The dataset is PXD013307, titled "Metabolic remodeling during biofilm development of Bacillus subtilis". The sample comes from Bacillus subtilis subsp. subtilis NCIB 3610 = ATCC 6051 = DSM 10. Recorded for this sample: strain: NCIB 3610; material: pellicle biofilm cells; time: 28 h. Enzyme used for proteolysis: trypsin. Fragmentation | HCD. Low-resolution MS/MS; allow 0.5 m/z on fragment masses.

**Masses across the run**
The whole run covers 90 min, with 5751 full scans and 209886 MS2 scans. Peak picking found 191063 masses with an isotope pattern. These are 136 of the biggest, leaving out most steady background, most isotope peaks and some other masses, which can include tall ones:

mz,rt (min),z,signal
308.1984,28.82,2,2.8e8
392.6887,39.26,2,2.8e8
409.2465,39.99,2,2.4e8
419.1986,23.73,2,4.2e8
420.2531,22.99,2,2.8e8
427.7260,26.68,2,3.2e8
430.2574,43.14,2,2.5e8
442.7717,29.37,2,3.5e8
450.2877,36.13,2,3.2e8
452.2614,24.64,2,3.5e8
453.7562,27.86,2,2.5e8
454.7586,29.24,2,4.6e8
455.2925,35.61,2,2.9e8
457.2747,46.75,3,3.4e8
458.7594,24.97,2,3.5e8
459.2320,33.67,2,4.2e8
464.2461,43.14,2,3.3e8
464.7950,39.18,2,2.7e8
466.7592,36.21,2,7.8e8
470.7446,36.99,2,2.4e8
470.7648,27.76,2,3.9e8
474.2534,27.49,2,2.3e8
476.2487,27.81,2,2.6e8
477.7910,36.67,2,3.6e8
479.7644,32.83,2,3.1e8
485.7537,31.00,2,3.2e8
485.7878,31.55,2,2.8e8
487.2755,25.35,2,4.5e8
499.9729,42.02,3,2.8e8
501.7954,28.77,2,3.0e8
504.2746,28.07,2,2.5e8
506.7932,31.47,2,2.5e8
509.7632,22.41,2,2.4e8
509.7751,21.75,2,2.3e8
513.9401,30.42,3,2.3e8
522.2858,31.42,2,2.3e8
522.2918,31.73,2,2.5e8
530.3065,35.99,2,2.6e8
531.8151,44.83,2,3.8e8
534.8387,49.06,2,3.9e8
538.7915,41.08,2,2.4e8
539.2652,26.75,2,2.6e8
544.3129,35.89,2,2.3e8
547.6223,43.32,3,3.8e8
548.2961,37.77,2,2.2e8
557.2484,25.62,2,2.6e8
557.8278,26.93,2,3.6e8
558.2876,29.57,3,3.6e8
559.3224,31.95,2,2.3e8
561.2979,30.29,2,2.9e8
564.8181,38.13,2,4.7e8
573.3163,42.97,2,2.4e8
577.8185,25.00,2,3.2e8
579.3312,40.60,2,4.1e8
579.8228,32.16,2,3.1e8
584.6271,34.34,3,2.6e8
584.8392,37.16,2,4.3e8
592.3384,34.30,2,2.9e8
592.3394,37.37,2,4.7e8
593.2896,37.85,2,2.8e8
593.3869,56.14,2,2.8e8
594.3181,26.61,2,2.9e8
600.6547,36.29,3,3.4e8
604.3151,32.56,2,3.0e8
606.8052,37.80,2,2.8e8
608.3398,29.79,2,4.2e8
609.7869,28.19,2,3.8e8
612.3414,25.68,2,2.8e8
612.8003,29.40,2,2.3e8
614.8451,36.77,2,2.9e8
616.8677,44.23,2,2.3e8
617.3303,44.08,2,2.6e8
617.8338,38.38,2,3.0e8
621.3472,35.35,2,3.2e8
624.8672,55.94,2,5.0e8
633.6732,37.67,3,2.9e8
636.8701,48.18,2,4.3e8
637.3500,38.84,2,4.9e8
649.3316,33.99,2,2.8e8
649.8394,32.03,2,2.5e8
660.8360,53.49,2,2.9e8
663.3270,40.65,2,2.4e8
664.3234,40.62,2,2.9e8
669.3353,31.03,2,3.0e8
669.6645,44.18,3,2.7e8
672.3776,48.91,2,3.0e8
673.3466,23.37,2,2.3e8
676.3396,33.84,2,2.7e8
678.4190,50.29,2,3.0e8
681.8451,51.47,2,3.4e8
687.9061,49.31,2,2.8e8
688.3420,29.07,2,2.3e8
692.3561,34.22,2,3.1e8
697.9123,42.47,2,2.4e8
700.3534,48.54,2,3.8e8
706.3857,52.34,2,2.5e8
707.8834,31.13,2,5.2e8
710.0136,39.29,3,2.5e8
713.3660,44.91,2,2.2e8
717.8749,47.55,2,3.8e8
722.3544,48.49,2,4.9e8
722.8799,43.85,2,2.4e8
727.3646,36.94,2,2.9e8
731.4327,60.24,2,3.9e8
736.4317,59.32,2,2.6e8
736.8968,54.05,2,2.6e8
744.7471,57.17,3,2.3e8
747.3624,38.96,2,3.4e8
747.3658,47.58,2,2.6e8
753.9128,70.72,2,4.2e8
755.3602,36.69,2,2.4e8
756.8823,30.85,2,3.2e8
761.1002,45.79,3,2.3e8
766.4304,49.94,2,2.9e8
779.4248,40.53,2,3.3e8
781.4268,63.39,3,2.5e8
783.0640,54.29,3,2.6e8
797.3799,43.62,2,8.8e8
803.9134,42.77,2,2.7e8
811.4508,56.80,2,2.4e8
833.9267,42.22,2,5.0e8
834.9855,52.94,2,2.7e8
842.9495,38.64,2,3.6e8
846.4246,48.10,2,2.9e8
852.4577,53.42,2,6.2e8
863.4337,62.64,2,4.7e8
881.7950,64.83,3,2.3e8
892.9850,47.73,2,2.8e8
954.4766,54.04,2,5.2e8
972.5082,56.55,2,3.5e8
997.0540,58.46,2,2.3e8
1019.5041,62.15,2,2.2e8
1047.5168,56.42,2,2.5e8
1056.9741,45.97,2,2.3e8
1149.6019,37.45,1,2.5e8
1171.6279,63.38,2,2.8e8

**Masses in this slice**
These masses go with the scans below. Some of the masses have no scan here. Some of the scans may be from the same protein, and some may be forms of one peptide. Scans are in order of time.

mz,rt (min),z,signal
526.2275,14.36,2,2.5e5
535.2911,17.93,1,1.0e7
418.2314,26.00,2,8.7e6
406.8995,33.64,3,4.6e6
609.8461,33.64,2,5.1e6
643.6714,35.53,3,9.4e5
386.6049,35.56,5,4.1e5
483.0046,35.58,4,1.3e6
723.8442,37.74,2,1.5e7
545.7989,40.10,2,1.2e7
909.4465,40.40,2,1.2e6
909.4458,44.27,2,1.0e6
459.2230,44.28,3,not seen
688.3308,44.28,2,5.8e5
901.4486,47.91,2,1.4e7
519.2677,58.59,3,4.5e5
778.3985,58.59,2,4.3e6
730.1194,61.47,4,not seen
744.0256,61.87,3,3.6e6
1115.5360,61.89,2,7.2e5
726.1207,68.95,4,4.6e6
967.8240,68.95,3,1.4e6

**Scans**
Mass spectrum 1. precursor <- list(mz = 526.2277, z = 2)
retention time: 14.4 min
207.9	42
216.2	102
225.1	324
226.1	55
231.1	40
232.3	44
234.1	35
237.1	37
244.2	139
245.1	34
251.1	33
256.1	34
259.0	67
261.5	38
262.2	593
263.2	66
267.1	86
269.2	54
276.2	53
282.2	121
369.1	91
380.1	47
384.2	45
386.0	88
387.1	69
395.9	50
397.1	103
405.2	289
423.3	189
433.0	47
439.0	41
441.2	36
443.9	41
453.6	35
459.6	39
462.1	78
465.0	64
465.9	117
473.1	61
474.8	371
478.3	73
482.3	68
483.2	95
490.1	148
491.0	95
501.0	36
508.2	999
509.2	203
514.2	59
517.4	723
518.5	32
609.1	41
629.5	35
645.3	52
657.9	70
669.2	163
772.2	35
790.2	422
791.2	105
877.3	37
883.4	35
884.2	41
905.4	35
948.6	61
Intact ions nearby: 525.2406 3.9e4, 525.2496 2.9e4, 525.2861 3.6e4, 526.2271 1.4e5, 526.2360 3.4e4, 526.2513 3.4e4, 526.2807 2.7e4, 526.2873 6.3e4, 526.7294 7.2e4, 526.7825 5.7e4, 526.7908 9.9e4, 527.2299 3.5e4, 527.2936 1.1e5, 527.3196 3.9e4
Top candidate: EEMERDSR
Estimated confidence: 65%
Next best: -
From: 2-oxoisovalerate dehydrogenase subunit beta (bfmBAB, P37941), if the peptide is right
Fragment annotation: 262.2: y2+, 267.1: y4++, 397.1: y6++, 259.0: b2+, 790.2: b6+, 877.3: b7+, 244.2: y2-H2O+, 645.3: y5-NH3+, 905.4: y7-NH3+, 772.2: b6-H2O+, 231.1: a2+, 517.4: precursor-H2O++, 791.2: b6+ M+1

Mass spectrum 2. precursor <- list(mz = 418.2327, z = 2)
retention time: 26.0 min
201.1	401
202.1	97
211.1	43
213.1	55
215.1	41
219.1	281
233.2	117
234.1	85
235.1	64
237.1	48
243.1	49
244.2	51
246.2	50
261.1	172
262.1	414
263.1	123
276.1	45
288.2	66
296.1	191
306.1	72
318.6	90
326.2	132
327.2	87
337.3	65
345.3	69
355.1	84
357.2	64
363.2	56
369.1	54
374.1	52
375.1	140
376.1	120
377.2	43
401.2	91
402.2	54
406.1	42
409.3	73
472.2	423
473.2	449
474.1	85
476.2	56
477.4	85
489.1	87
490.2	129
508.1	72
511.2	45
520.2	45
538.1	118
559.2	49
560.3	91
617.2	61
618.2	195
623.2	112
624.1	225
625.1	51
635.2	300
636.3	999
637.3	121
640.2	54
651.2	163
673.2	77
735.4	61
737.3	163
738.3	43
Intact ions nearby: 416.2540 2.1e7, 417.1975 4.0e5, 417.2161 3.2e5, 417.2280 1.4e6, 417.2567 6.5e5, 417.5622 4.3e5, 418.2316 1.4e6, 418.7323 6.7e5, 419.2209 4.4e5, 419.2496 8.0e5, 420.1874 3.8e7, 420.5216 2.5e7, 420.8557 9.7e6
Top candidate: TVYPLDK
Estimated confidence: 50%
Next best: -
From: 2-oxoisovalerate dehydrogenase subunit beta (bfmBAB, P37941), if the peptide is right
Fragment annotation: 262.1: y2+, 375.1: y3+, 472.2: y4+, 635.2: y5+, 201.1: b2+, 357.2: y3-H2O+, 617.2: y5-H2O+, 618.2: y5-NH3+

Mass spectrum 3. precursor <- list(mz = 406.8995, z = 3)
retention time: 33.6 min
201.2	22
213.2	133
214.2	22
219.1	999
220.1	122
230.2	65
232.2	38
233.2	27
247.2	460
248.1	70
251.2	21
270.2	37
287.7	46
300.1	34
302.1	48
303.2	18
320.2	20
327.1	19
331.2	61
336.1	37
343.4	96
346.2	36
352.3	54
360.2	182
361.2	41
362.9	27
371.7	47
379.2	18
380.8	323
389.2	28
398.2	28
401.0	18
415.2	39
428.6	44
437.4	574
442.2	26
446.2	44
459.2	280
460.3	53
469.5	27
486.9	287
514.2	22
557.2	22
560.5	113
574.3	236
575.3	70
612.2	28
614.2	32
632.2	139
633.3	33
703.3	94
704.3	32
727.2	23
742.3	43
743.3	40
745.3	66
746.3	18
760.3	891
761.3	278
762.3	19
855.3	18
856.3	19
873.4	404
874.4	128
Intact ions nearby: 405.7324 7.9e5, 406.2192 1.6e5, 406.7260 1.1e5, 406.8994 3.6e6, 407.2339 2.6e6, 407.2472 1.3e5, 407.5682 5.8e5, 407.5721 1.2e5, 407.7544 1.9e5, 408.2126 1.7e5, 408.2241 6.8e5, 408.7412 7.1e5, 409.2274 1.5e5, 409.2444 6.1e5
Top candidate: VFVLGEDVGRK
Estimated confidence: 99%
Next best: -
From: 2-oxoisovalerate dehydrogenase subunit beta (bfmBAB, P37941)
Fragment annotation: 360.2: y3+, 574.3: y5+, 287.7: y5++, 703.3: y6+, 873.4: y8+, 437.4: y8++, 486.9: y9++, 560.5: y10++, 247.2: b2+, 346.2: b3+, 219.1: a2+, 380.8: y7++ or b7++, 459.2: y4+ or b4+, 760.3: y7+ or b7+, 361.2: y3+ M+1, 575.3: y5+ M+1, 704.3: y6+ M+1, 874.4: y8+ M+1

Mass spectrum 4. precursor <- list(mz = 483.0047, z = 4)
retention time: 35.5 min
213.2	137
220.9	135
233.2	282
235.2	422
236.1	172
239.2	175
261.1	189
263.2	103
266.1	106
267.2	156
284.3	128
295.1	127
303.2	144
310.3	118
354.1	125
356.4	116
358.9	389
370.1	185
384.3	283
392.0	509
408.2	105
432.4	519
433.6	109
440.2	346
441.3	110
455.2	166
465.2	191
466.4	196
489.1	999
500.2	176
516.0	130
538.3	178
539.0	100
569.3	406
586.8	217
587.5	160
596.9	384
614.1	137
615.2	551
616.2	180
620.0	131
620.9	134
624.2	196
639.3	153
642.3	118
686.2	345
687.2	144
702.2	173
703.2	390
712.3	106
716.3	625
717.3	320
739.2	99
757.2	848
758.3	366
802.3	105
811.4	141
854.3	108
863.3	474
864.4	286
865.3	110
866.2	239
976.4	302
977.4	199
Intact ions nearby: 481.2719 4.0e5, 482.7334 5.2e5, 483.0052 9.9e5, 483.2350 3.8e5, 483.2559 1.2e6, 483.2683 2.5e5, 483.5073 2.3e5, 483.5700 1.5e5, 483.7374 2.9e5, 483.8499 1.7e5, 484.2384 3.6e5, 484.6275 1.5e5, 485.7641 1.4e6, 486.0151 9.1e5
Top candidate: AAVRDEDPVLFFEHKR
Estimated confidence: 99%
Next best: -
From: 2-oxoisovalerate dehydrogenase subunit beta (bfmBAB, P37941)
Fragment annotation: 303.2: y2+, 440.2: y3+, 569.3: y4+, 716.3: y5+, 863.3: y6+, 976.4: y7+, 538.3: y8++, 586.8: y9++, 642.3: b6+, 757.2: b7+, 854.3: b8+, 624.2: b6-H2O+, 370.1: a4+ or b7-H2O++, 441.3: y3+ M+1, 717.3: y5+ M+1, 758.3: b7+ M+1, 864.4: y6+ M+1, 977.4: y7+ M+1

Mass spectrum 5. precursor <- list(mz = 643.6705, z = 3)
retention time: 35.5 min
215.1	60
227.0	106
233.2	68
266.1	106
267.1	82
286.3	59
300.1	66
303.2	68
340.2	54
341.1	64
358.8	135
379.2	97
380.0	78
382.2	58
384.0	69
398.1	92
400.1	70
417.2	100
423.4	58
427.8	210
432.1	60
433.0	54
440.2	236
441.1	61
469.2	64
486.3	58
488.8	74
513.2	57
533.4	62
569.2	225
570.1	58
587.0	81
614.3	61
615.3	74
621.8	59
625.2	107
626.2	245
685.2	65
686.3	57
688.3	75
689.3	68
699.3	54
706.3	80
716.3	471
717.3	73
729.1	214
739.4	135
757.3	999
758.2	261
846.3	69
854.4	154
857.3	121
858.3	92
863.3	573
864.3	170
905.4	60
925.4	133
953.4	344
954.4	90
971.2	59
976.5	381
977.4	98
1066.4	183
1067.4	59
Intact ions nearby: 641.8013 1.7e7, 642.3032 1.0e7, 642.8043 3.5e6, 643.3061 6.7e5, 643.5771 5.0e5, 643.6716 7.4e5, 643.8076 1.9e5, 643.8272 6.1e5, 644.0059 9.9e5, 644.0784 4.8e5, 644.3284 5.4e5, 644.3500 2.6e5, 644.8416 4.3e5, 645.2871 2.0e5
Same neutral mass as scan 4, in a different charge state and at about the same time. Shared peaks include that scan's b8+, y2+, y3+, y4+, y5+, y6+, y7+ and y9++.
Top candidate: AAVRDEDPVLFFEHKR
Estimated confidence: 99%
Next best: -
From: 2-oxoisovalerate dehydrogenase subunit beta (bfmBAB, P37941)
Fragment annotation: 303.2: y2+, 440.2: y3+, 569.2: y4+, 716.3: y5+, 358.8: y5++, 863.3: y6+, 432.1: y6++, 976.5: y7+, 488.8: y7++, 587.0: y9++, 398.1: b4+, 513.2: b5+, 757.3: b7+, 379.2: b7++, 854.4: b8+, 427.8: b8++, 953.4: b9+, 1066.4: b10+, 699.3: y5-NH3+, 625.2: b6-NH3+, 441.1: y3+ M+1, 570.1: y4+ M+1, 717.3: y5+ M+1, 758.2: b7+ M+1, 864.3: y6+ M+1, 954.4: b9+ M+1, 977.4: y7+ M+1, 1067.4: b10+ M+1

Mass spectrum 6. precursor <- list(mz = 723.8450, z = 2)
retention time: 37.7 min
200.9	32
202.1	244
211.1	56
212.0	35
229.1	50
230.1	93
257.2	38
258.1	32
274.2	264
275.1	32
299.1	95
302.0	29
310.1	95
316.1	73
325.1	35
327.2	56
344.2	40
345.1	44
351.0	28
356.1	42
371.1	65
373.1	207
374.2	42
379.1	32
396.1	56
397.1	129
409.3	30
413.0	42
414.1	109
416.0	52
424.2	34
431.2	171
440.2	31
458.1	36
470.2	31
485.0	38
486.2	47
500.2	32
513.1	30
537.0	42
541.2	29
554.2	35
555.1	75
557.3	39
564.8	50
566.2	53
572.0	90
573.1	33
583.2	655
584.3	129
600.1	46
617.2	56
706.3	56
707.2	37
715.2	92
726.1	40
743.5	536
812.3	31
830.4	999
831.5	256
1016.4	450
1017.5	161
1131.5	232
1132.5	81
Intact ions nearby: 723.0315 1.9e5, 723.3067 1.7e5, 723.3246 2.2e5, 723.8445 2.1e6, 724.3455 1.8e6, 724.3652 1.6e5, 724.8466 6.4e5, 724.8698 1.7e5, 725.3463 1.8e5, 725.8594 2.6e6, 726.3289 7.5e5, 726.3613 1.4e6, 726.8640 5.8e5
Top candidate: SNNDWSC[+57.0215]PIVVR
Estimated confidence: 99%
Next best: -
From: 2-oxoisovalerate dehydrogenase subunit beta (bfmBAB, P37941)
Fragment annotation: 274.2: y2+, 373.1: y3+, 583.2: y5+, 743.5: y6+, 830.4: y7+, 1016.4: y8+, 1131.5: y9+, 202.1: b2+, 316.1: b3+, 431.2: b4+, 617.2: b5+, 257.2: y2-NH3+, 356.1: y3-NH3+, 299.1: b3-NH3+, 413.0: b4-H2O+, 414.1: b4-NH3+, 374.2: y3+ M+1, 584.3: y5+ M+1, 831.5: y7+ M+1, 1017.5: y8+ M+1, 1132.5: y9+ M+1

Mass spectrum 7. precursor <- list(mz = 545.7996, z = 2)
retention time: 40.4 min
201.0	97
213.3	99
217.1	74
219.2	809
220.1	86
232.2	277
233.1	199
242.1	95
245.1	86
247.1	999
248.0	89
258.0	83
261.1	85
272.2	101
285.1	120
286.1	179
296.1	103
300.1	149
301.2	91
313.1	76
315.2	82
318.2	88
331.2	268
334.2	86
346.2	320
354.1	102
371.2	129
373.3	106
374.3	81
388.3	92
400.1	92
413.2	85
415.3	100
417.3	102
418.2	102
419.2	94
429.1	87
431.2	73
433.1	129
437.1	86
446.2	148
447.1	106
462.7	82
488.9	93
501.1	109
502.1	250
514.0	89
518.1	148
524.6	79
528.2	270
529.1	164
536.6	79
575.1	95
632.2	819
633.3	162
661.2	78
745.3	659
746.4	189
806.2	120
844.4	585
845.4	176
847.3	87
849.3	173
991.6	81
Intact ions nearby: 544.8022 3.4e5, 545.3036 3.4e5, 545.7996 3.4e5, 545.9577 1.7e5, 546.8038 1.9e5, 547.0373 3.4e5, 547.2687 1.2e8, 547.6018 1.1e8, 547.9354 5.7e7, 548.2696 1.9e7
Relative to scan 3, this peptide measures about 128.09 Da lighter. Recurring here: scan 3's b2+ and b3+. Moved by the same mass, divided by the ion's charge: scan 3's y3+ to 232.2 (y2+ here), y5+ to 446.2 (y4+ here), y6+ to 575.1 (y5+ here), y8+ to 745.3 (y7+ here), y8++ to 373.3 (y7++ here).
Top candidate: VFVLGEDVGR
Estimated confidence: 99%
Next best: -
From: 2-oxoisovalerate dehydrogenase subunit beta (bfmBAB, P37941)
Fragment annotation: 232.2: y2+, 331.2: y3+, 446.2: y4+, 575.1: y5+, 632.2: y6+, 745.3: y7+, 373.3: y7++, 844.4: y8+, 991.6: y9+, 247.1: b2+, 346.2: b3+, 313.1: y3-H2O+, 219.2: a2+, 318.2: a3+, 431.2: a4+, 536.6: precursor-H2O++, 633.3: y6+ M+1, 746.4: y7+ M+1, 845.4: y8+ M+1

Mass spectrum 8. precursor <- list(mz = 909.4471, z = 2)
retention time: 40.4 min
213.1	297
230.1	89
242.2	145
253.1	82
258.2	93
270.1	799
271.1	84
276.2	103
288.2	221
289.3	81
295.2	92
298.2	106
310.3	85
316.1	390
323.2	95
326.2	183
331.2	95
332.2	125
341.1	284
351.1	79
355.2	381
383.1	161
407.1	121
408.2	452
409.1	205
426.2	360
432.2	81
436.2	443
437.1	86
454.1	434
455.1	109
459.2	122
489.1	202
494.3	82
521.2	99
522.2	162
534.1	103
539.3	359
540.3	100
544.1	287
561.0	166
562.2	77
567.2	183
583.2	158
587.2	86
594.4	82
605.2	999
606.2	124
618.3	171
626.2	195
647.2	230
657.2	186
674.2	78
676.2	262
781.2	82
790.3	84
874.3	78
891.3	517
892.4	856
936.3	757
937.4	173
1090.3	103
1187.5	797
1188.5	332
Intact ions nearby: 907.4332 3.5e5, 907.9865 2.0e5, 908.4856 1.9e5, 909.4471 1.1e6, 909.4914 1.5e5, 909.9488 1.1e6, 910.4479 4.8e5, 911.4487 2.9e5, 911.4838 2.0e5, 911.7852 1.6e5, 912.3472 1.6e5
Top candidate: LAGPDIPAM[+15.9949]PYAPTMEK
Estimated confidence: 99%
Next best: -
From: 2-oxoisovalerate dehydrogenase subunit beta (bfmBAB, P37941)
Fragment annotation: 276.2: y2+, 407.1: y3+, 605.2: y5+, 676.2: y6+, 936.3: y8+, 626.2: y11++, 242.2: b3+, 454.1: b5+, 567.2: b6+, 587.2: y5-H2O+, 436.2: b5-H2O+, 426.2: a5+, 437.1: b5-H2O+ M+1, 455.1: b5+ M+1, 606.2: y5+ M+1, 937.4: y8+ M+1

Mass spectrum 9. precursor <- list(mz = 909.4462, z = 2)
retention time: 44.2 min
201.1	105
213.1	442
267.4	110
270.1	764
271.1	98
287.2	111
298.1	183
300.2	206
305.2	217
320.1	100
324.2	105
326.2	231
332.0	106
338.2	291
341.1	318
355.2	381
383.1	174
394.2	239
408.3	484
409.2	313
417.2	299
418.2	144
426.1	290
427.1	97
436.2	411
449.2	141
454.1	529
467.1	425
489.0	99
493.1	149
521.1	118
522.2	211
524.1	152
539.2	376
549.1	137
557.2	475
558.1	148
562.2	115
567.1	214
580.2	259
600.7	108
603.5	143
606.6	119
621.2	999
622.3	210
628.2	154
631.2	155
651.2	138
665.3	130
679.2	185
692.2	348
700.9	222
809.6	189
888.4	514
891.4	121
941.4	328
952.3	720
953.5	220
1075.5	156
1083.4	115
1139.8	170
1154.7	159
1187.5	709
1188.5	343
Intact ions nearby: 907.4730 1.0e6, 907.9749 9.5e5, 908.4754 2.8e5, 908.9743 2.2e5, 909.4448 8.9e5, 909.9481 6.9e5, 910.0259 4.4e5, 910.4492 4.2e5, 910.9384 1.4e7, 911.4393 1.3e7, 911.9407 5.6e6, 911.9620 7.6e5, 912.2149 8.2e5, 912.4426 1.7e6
Top candidate: LAGPDIPAMPYAPTM[+15.9949]EK
Estimated confidence: 99%
Next best: -
From: 2-oxoisovalerate dehydrogenase subunit beta (bfmBAB, P37941)
Fragment annotation: 524.1: y4+, 621.2: y5+, 692.2: y6+, 952.3: y8+, 1083.4: y9+, 454.1: b5+, 567.1: b6+, 436.2: b5-H2O+, 549.1: b6-H2O+, 426.1: a5+, 539.2: a6+, 622.3: y5+ M+1, 953.5: y8+ M+1

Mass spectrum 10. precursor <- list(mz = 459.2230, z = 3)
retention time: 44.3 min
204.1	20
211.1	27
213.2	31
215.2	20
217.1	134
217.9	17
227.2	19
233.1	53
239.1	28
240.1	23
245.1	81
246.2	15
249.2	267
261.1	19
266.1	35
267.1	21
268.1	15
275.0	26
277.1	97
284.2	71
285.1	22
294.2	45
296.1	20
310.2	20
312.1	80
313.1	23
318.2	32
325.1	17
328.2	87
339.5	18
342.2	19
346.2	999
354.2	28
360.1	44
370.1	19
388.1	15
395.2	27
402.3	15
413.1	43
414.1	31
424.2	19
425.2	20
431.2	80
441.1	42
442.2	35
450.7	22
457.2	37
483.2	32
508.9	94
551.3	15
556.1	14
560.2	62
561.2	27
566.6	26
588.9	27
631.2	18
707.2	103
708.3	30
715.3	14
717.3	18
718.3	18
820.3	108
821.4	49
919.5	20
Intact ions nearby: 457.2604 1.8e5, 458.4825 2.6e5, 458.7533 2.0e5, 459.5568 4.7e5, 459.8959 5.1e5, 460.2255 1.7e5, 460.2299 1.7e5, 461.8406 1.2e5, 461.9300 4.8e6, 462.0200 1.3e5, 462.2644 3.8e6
Top candidate: DEDPVLFFEHK
Estimated confidence: 99%
Next best: -
From: 2-oxoisovalerate dehydrogenase subunit beta (bfmBAB, P37941)
Fragment annotation: 284.2: y2+, 413.1: y3+, 560.2: y4+, 707.2: y5+, 354.2: y5++, 820.3: y6+, 919.5: y7+, 508.9: y8++, 245.1: b2+, 360.1: b3+, 457.2: b4+, 266.1: y2-H2O+, 395.2: y3-H2O+, 217.1: a2+, 561.2: y4+ M+1, 708.3: y5+ M+1, 821.4: y6+ M+1

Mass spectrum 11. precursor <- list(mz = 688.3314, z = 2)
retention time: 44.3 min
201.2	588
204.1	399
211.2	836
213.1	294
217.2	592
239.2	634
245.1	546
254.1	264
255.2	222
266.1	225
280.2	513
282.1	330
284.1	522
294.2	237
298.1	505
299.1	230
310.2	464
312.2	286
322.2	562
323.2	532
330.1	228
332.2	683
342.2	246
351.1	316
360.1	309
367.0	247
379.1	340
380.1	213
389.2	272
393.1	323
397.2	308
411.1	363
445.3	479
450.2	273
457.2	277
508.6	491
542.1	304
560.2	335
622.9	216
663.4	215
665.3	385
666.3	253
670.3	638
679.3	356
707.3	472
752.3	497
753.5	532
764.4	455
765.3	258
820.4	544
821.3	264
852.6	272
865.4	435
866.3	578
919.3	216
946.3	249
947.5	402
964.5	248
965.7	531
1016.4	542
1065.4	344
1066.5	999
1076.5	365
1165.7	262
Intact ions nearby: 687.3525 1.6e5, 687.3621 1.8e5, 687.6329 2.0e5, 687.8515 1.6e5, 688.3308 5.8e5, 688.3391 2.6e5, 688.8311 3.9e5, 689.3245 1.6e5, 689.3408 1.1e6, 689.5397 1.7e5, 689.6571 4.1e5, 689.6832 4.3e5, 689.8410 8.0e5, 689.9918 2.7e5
Same neutral mass as scan 10, at another charge and at about the same time. Shared peaks include scan 10's b3+, b4+, y2+, y4+, y5+, y6+, y7+ and y8++.
Top candidate: DEDPVLFFEHK
Estimated confidence: 99%
Next best: -
From: 2-oxoisovalerate dehydrogenase subunit beta (bfmBAB, P37941)
Fragment annotation: 284.1: y2+, 560.2: y4+, 707.3: y5+, 820.4: y6+, 919.3: y7+, 1016.4: y8+, 508.6: y8++, 245.1: b2+, 360.1: b3+, 457.2: b4+, 266.1: y2-H2O+, 342.2: b3-H2O+, 217.2: a2+, 332.2: a3+, 679.3: precursor-H2O++, 821.3: y6+ M+1

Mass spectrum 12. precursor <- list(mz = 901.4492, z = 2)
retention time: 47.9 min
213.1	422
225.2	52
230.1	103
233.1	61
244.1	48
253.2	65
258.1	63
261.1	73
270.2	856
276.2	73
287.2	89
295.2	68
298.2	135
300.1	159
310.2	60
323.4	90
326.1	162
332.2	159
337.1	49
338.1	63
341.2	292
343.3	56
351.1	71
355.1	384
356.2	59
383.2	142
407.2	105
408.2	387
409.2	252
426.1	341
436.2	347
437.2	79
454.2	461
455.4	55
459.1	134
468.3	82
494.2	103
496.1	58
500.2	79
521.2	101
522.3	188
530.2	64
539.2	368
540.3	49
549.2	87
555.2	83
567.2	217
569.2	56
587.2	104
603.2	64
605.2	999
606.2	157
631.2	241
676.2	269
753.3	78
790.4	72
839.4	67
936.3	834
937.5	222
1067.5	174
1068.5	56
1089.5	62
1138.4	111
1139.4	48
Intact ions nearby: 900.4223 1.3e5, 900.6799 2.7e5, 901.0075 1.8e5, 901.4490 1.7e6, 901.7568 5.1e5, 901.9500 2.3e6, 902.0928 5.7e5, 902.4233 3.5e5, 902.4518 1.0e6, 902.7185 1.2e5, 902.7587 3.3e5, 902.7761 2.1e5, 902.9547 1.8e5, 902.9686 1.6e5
Relative to scan 9, the neutral mass is about 15.99 Da lighter. Shared peaks include that scan's b5+ and b6+. Moved by the same mass: scan 9's y5+ to 605.2, y6+ to 676.2, y8+ to 936.3, y9+ to 1067.5.
Top candidate: LAGPDIPAMPYAPTMEK
Estimated confidence: 99%
Next best: -
From: 2-oxoisovalerate dehydrogenase subunit beta (bfmBAB, P37941)
Fragment annotation: 276.2: y2+, 407.2: y3+, 605.2: y5+, 676.2: y6+, 839.4: y7+, 936.3: y8+, 1067.5: y9+, 1138.4: y10+, 454.2: b5+, 567.2: b6+, 258.1: y2-H2O+, 587.2: y5-H2O+, 436.2: b5-H2O+, 549.2: b6-H2O+, 426.1: a5+, 539.2: a6+, 455.4: b5+ M+1, 606.2: y5+ M+1, 937.5: y8+ M+1, 1068.5: y9+ M+1, 1139.4: y10+ M+1

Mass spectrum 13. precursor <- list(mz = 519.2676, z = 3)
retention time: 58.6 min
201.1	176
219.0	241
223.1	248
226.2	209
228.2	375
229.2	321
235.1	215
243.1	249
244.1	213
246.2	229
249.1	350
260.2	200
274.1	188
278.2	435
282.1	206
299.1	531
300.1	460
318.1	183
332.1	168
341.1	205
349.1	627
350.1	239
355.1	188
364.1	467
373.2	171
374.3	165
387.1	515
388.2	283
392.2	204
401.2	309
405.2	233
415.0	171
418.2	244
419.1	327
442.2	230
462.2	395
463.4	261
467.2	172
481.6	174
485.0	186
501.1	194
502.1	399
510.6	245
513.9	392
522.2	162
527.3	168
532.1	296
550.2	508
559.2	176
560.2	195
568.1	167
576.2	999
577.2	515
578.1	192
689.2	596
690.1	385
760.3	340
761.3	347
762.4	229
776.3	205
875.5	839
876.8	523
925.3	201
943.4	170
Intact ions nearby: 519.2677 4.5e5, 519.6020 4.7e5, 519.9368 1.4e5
Top candidate: SVMSYIDAINLAMK
Estimated confidence: 99%
Next best: -
From: 2-oxoisovalerate dehydrogenase subunit beta (bfmBAB, P37941)
Fragment annotation: 278.2: y2+, 349.1: y3+, 462.2: y4+, 576.2: y5+, 689.2: y6+, 760.3: y7+, 875.5: y8+, 318.1: b3+, 405.2: b4+, 568.1: b5+, 559.2: y5-NH3+, 550.2: b5-H2O+

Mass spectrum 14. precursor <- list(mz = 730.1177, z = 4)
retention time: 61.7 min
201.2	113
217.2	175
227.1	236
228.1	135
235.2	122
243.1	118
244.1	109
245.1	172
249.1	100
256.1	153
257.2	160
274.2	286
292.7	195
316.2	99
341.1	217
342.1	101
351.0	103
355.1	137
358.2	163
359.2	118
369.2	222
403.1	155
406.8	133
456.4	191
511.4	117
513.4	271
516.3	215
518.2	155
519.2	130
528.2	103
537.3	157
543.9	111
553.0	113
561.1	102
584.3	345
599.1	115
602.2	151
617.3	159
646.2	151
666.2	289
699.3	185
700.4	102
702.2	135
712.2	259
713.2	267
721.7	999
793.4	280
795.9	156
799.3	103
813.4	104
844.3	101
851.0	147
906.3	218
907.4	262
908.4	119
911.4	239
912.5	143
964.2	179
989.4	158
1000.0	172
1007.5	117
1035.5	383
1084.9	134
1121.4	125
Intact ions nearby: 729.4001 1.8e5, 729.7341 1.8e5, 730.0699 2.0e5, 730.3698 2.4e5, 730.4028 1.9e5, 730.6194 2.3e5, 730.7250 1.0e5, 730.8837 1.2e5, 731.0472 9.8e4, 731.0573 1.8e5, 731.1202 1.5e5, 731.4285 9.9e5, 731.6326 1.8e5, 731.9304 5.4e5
Top candidate: EGSIM[+15.9949]SEVAAIISEHC[+57.0215]LFDLDAPIKR
Estimated confidence: 99%
Next best: -
From: 2-oxoisovalerate dehydrogenase subunit beta (bfmBAB, P37941)
Fragment annotation: 513.4: y4+, 584.3: y5+, 699.3: y6+, 851.0: y14++, 907.4: y15++, 964.2: y16++, 1035.5: y18++, 1084.9: y19++, 274.2: b3+, 256.1: b3-H2O+, 369.2: b4-H2O+, 700.4: y6+ M+1

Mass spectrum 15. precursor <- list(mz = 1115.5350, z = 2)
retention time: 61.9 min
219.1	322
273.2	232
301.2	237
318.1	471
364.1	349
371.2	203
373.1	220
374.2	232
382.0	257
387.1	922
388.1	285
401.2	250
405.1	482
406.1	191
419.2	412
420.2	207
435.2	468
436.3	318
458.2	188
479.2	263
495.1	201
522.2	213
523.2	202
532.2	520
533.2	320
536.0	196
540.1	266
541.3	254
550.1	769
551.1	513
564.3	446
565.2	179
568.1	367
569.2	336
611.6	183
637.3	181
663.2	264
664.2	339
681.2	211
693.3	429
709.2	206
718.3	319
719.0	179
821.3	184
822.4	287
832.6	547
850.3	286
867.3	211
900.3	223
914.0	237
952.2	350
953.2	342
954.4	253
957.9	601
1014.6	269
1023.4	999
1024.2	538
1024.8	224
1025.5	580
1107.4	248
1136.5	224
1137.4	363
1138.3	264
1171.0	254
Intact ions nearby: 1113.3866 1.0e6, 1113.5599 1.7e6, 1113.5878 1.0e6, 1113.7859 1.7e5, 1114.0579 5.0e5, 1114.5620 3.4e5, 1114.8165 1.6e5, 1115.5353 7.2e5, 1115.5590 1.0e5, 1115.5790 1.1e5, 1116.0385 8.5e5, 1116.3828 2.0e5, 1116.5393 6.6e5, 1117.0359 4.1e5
Against scan 13, this peptide measures about 674.27 Da heavier. Recurring here: that scan's b3+, b4+ and b5+. Moved by the same mass: scan 13's y3+ to 1023.4 (y8+ here), y4+ to 1136.5 (y9+ here).
Top candidate: SVMSYIDAINLAMKEEMER
Estimated confidence: 99%
Next best: -
From: 2-oxoisovalerate dehydrogenase subunit beta (bfmBAB, P37941)
Fragment annotation: 435.2: y3+, 564.3: y4+, 693.3: y5+, 821.3: y6+, 1023.4: y8+, 1136.5: y9+, 318.1: b3+, 405.1: b4+, 568.1: b5+, 681.2: b6+, 867.3: b8+, 387.1: b4-H2O+, 550.1: b5-H2O+, 388.1: b4-H2O+ M+1, 565.2: y4+ M+1

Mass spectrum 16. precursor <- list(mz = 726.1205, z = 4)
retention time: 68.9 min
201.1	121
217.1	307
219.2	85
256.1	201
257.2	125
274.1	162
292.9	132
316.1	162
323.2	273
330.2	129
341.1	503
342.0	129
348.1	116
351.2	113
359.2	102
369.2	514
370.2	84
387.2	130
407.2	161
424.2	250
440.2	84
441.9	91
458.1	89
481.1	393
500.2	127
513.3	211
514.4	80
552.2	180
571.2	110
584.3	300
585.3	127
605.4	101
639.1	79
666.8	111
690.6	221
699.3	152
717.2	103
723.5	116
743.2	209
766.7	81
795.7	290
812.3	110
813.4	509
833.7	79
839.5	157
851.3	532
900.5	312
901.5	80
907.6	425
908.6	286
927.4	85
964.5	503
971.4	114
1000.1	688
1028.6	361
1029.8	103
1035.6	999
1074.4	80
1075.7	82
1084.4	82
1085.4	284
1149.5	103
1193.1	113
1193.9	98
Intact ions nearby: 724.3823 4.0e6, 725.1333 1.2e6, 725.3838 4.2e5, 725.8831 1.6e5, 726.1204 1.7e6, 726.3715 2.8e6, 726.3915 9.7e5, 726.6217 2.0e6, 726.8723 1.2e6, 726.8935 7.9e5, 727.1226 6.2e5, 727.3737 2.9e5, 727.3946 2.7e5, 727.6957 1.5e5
Against scan 14, this peptide measures about 15.99 Da lighter. Shared peaks include that scan's b3+, y4+, y5+, y6+, y14++, y15++, y16++ and y19++.
Top candidate: EGSIMSEVAAIISEHC[+57.0215]LFDLDAPIKR
Estimated confidence: 99%
Next best: -
From: 2-oxoisovalerate dehydrogenase subunit beta (bfmBAB, P37941)
Fragment annotation: 513.3: y4+, 584.3: y5+, 292.9: y5++, 699.3: y6+, 812.3: y7+, 927.4: y8+, 1074.4: y9+, 851.3: y14++, 907.6: y15++, 964.5: y16++, 666.8: y17+++, 690.6: y18+++, 1084.4: y19++, 723.5: y19+++, 1149.5: y20++, 766.7: y20+++, 1193.1: y21++, 274.1: b3+, 387.2: b4+, 256.1: b3-H2O+, 369.2: b4-H2O+, 500.2: b5-H2O+, 605.4: b6+ or y15+++, 370.2: b4-H2O+ M+1, 514.4: y4+ M+1, 585.3: y5+ M+1

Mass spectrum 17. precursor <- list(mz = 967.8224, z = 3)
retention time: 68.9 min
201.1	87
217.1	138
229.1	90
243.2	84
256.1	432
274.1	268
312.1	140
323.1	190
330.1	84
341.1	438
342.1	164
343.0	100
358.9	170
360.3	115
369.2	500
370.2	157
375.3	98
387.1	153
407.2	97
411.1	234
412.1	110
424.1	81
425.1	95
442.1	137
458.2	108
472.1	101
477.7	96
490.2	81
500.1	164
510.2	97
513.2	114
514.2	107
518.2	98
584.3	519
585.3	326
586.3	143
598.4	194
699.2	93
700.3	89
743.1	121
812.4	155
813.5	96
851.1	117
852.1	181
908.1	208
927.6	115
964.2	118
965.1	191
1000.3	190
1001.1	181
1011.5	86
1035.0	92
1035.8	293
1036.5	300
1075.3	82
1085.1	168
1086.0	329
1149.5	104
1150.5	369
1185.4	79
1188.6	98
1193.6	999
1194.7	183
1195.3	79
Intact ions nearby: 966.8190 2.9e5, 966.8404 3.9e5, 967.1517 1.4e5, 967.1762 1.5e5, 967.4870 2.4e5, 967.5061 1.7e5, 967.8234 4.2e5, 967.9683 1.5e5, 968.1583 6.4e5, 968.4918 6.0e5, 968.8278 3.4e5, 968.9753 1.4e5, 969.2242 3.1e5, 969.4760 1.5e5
Same neutral mass as scan 16, in a different charge state and at about the same time. Recurring here: scan 16's b4+, y4+, y5+, y7+, y8+, y14++, y16++ and y20++.
Top candidate: EGSIMSEVAAIISEHC[+57.0215]LFDLDAPIKR
Estimated confidence: 99%
Next best: -
From: 2-oxoisovalerate dehydrogenase subunit beta (bfmBAB, P37941)
Fragment annotation: 513.2: y4+, 584.3: y5+, 812.4: y7+, 927.6: y8+, 743.1: y12++, 851.1: y14++, 964.2: y16++, 1035.0: y18++, 1085.1: y19++, 1149.5: y20++, 274.1: b3+, 387.1: b4+, 518.2: b5+, 1195.3: b22++, 256.1: b3-H2O+, 369.2: b4-H2O+, 500.1: b5-H2O+, 1036.5: b19-H2O++, 1150.5: b21-H2O++, 370.2: b4-H2O+ M+1, 813.5: y7+ M+1

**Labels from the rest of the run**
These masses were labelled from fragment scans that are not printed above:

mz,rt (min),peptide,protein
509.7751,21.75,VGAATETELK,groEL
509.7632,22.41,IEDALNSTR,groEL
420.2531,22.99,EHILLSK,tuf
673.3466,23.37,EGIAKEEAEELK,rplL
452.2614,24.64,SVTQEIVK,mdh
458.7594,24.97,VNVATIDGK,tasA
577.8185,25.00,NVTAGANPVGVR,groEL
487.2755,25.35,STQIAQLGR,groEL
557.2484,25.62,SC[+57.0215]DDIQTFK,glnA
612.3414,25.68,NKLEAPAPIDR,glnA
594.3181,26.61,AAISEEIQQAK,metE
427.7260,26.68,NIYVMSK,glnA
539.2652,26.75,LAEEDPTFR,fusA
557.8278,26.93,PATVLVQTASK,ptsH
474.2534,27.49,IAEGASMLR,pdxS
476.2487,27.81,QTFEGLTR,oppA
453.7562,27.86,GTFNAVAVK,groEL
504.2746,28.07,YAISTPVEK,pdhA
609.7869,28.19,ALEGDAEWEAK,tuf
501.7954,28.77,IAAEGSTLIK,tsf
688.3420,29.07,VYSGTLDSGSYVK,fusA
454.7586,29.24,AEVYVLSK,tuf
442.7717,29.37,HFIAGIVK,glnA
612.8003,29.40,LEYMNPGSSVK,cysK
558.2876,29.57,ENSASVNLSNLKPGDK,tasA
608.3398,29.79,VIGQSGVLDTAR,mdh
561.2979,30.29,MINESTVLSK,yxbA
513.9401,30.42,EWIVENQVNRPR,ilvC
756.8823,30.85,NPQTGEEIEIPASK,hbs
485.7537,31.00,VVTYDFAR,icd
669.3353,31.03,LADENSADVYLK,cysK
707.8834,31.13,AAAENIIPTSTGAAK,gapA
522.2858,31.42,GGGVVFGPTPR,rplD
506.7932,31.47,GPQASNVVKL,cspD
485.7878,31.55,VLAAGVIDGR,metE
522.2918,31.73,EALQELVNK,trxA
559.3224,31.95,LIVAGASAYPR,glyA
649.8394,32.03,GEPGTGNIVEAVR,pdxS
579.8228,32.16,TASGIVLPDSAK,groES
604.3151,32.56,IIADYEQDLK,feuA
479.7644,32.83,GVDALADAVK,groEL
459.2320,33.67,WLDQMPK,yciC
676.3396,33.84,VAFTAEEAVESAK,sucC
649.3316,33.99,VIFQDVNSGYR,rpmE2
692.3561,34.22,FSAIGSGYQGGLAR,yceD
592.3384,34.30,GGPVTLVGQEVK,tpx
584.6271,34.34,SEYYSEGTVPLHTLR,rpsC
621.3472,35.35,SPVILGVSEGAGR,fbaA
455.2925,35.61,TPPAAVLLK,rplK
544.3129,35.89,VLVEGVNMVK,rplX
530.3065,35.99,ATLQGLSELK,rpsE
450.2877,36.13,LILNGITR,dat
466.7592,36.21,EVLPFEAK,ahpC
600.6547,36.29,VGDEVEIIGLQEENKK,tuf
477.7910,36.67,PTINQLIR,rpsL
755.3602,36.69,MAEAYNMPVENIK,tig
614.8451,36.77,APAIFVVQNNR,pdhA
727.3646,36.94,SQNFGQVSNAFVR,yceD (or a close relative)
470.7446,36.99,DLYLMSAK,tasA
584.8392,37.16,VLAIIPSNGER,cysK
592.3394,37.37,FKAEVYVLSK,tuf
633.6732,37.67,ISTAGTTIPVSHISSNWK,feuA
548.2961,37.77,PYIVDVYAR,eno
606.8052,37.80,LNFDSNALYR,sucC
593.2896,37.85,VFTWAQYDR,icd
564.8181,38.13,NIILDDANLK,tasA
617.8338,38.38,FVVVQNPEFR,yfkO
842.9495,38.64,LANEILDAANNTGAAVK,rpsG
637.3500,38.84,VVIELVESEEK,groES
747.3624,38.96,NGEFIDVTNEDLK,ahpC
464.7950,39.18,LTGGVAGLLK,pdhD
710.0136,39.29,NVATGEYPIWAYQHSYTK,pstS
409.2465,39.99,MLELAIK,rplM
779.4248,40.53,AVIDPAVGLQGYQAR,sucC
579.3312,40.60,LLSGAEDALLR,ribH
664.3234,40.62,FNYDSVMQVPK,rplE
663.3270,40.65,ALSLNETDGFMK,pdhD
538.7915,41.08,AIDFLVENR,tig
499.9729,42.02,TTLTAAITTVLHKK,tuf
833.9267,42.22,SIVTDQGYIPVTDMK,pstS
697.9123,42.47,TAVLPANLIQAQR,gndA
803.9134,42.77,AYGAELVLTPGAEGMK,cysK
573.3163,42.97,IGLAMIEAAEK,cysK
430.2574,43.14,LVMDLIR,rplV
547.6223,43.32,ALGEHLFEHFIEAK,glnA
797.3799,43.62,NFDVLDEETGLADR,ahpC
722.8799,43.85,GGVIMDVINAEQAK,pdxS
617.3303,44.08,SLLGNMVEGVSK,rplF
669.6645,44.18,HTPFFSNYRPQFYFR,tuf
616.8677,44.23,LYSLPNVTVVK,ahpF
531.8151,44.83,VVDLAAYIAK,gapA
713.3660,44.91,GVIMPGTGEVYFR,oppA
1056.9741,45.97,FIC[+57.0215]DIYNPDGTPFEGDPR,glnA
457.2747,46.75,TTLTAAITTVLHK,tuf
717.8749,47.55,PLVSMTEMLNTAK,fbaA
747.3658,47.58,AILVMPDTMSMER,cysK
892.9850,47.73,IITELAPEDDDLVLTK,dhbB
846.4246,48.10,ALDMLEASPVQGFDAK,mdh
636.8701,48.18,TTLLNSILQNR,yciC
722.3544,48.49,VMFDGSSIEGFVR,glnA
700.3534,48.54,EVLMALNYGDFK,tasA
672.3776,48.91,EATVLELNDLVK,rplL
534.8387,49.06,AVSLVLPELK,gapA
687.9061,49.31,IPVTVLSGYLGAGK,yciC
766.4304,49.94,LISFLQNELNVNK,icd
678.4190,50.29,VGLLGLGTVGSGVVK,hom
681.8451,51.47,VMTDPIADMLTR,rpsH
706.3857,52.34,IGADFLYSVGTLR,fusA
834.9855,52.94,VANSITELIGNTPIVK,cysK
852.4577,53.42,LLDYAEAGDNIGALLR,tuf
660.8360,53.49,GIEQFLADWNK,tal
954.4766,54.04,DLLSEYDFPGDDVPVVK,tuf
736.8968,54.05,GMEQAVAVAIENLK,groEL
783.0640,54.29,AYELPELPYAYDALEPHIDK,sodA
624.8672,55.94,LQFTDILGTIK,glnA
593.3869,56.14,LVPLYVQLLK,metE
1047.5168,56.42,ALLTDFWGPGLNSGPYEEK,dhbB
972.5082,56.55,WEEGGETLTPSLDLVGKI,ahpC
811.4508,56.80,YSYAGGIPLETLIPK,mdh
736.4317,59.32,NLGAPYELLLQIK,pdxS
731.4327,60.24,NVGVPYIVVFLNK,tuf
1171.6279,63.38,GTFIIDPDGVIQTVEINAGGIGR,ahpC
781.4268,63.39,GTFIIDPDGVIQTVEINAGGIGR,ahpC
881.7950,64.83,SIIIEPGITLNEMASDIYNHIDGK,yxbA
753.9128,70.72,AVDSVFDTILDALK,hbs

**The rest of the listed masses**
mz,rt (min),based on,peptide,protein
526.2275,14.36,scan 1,EEMERDSR (uncertain),"bfmBAB, if the peptide is right"
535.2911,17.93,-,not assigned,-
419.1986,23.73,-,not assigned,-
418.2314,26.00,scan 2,TVYPLDK (only a guess),"bfmBAB, if the peptide is right"
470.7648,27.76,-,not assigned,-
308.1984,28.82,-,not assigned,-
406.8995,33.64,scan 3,VFVLGEDVGRK,bfmBAB
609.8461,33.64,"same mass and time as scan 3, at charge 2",VFVLGEDVGRK,bfmBAB
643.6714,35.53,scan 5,AAVRDEDPVLFFEHKR,bfmBAB
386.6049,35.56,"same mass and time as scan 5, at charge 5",AAVRDEDPVLFFEHKR,bfmBAB
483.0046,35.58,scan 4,AAVRDEDPVLFFEHKR,bfmBAB
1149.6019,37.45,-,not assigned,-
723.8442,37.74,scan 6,SNNDWSC[+57.0215]PIVVR,bfmBAB
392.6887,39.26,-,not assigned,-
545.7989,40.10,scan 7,VFVLGEDVGR,bfmBAB
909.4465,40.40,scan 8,LAGPDIPAM[+15.9949]PYAPTMEK,bfmBAB
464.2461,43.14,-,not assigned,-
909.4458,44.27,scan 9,LAGPDIPAMPYAPTM[+15.9949]EK,bfmBAB
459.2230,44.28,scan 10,DEDPVLFFEHK,bfmBAB
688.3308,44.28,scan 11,DEDPVLFFEHK,bfmBAB
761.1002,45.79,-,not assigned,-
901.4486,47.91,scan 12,LAGPDIPAMPYAPTMEK,bfmBAB
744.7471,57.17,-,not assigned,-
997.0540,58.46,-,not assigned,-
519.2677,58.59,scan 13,SVMSYIDAINLAMK,bfmBAB
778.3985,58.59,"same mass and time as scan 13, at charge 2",SVMSYIDAINLAMK,bfmBAB
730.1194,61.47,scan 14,EGSIM[+15.9949]SEVAAIISEHC[+57.0215]LFDLDAPIKR,bfmBAB
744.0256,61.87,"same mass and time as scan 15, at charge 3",SVMSYIDAINLAMKEEMER,bfmBAB
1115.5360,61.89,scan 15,SVMSYIDAINLAMKEEMER,bfmBAB
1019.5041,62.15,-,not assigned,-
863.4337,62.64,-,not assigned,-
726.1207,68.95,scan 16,EGSIMSEVAAIISEHC[+57.0215]LFDLDAPIKR,bfmBAB
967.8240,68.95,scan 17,EGSIMSEVAAIISEHC[+57.0215]LFDLDAPIKR,bfmBAB

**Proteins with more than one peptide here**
- Scans 3, 4, 5, 6, 7, 8, 9, 10, 11, 12, 13, 14, 15, 16 and 17: 9 peptides of 2-oxoisovalerate dehydrogenase subunit beta (bfmBAB, P37941). These scans cover residues 2-20, 24-34, 105-116, 160-175 and 266-308 of its 327 residues. Scans 1 and 2 may belong here too.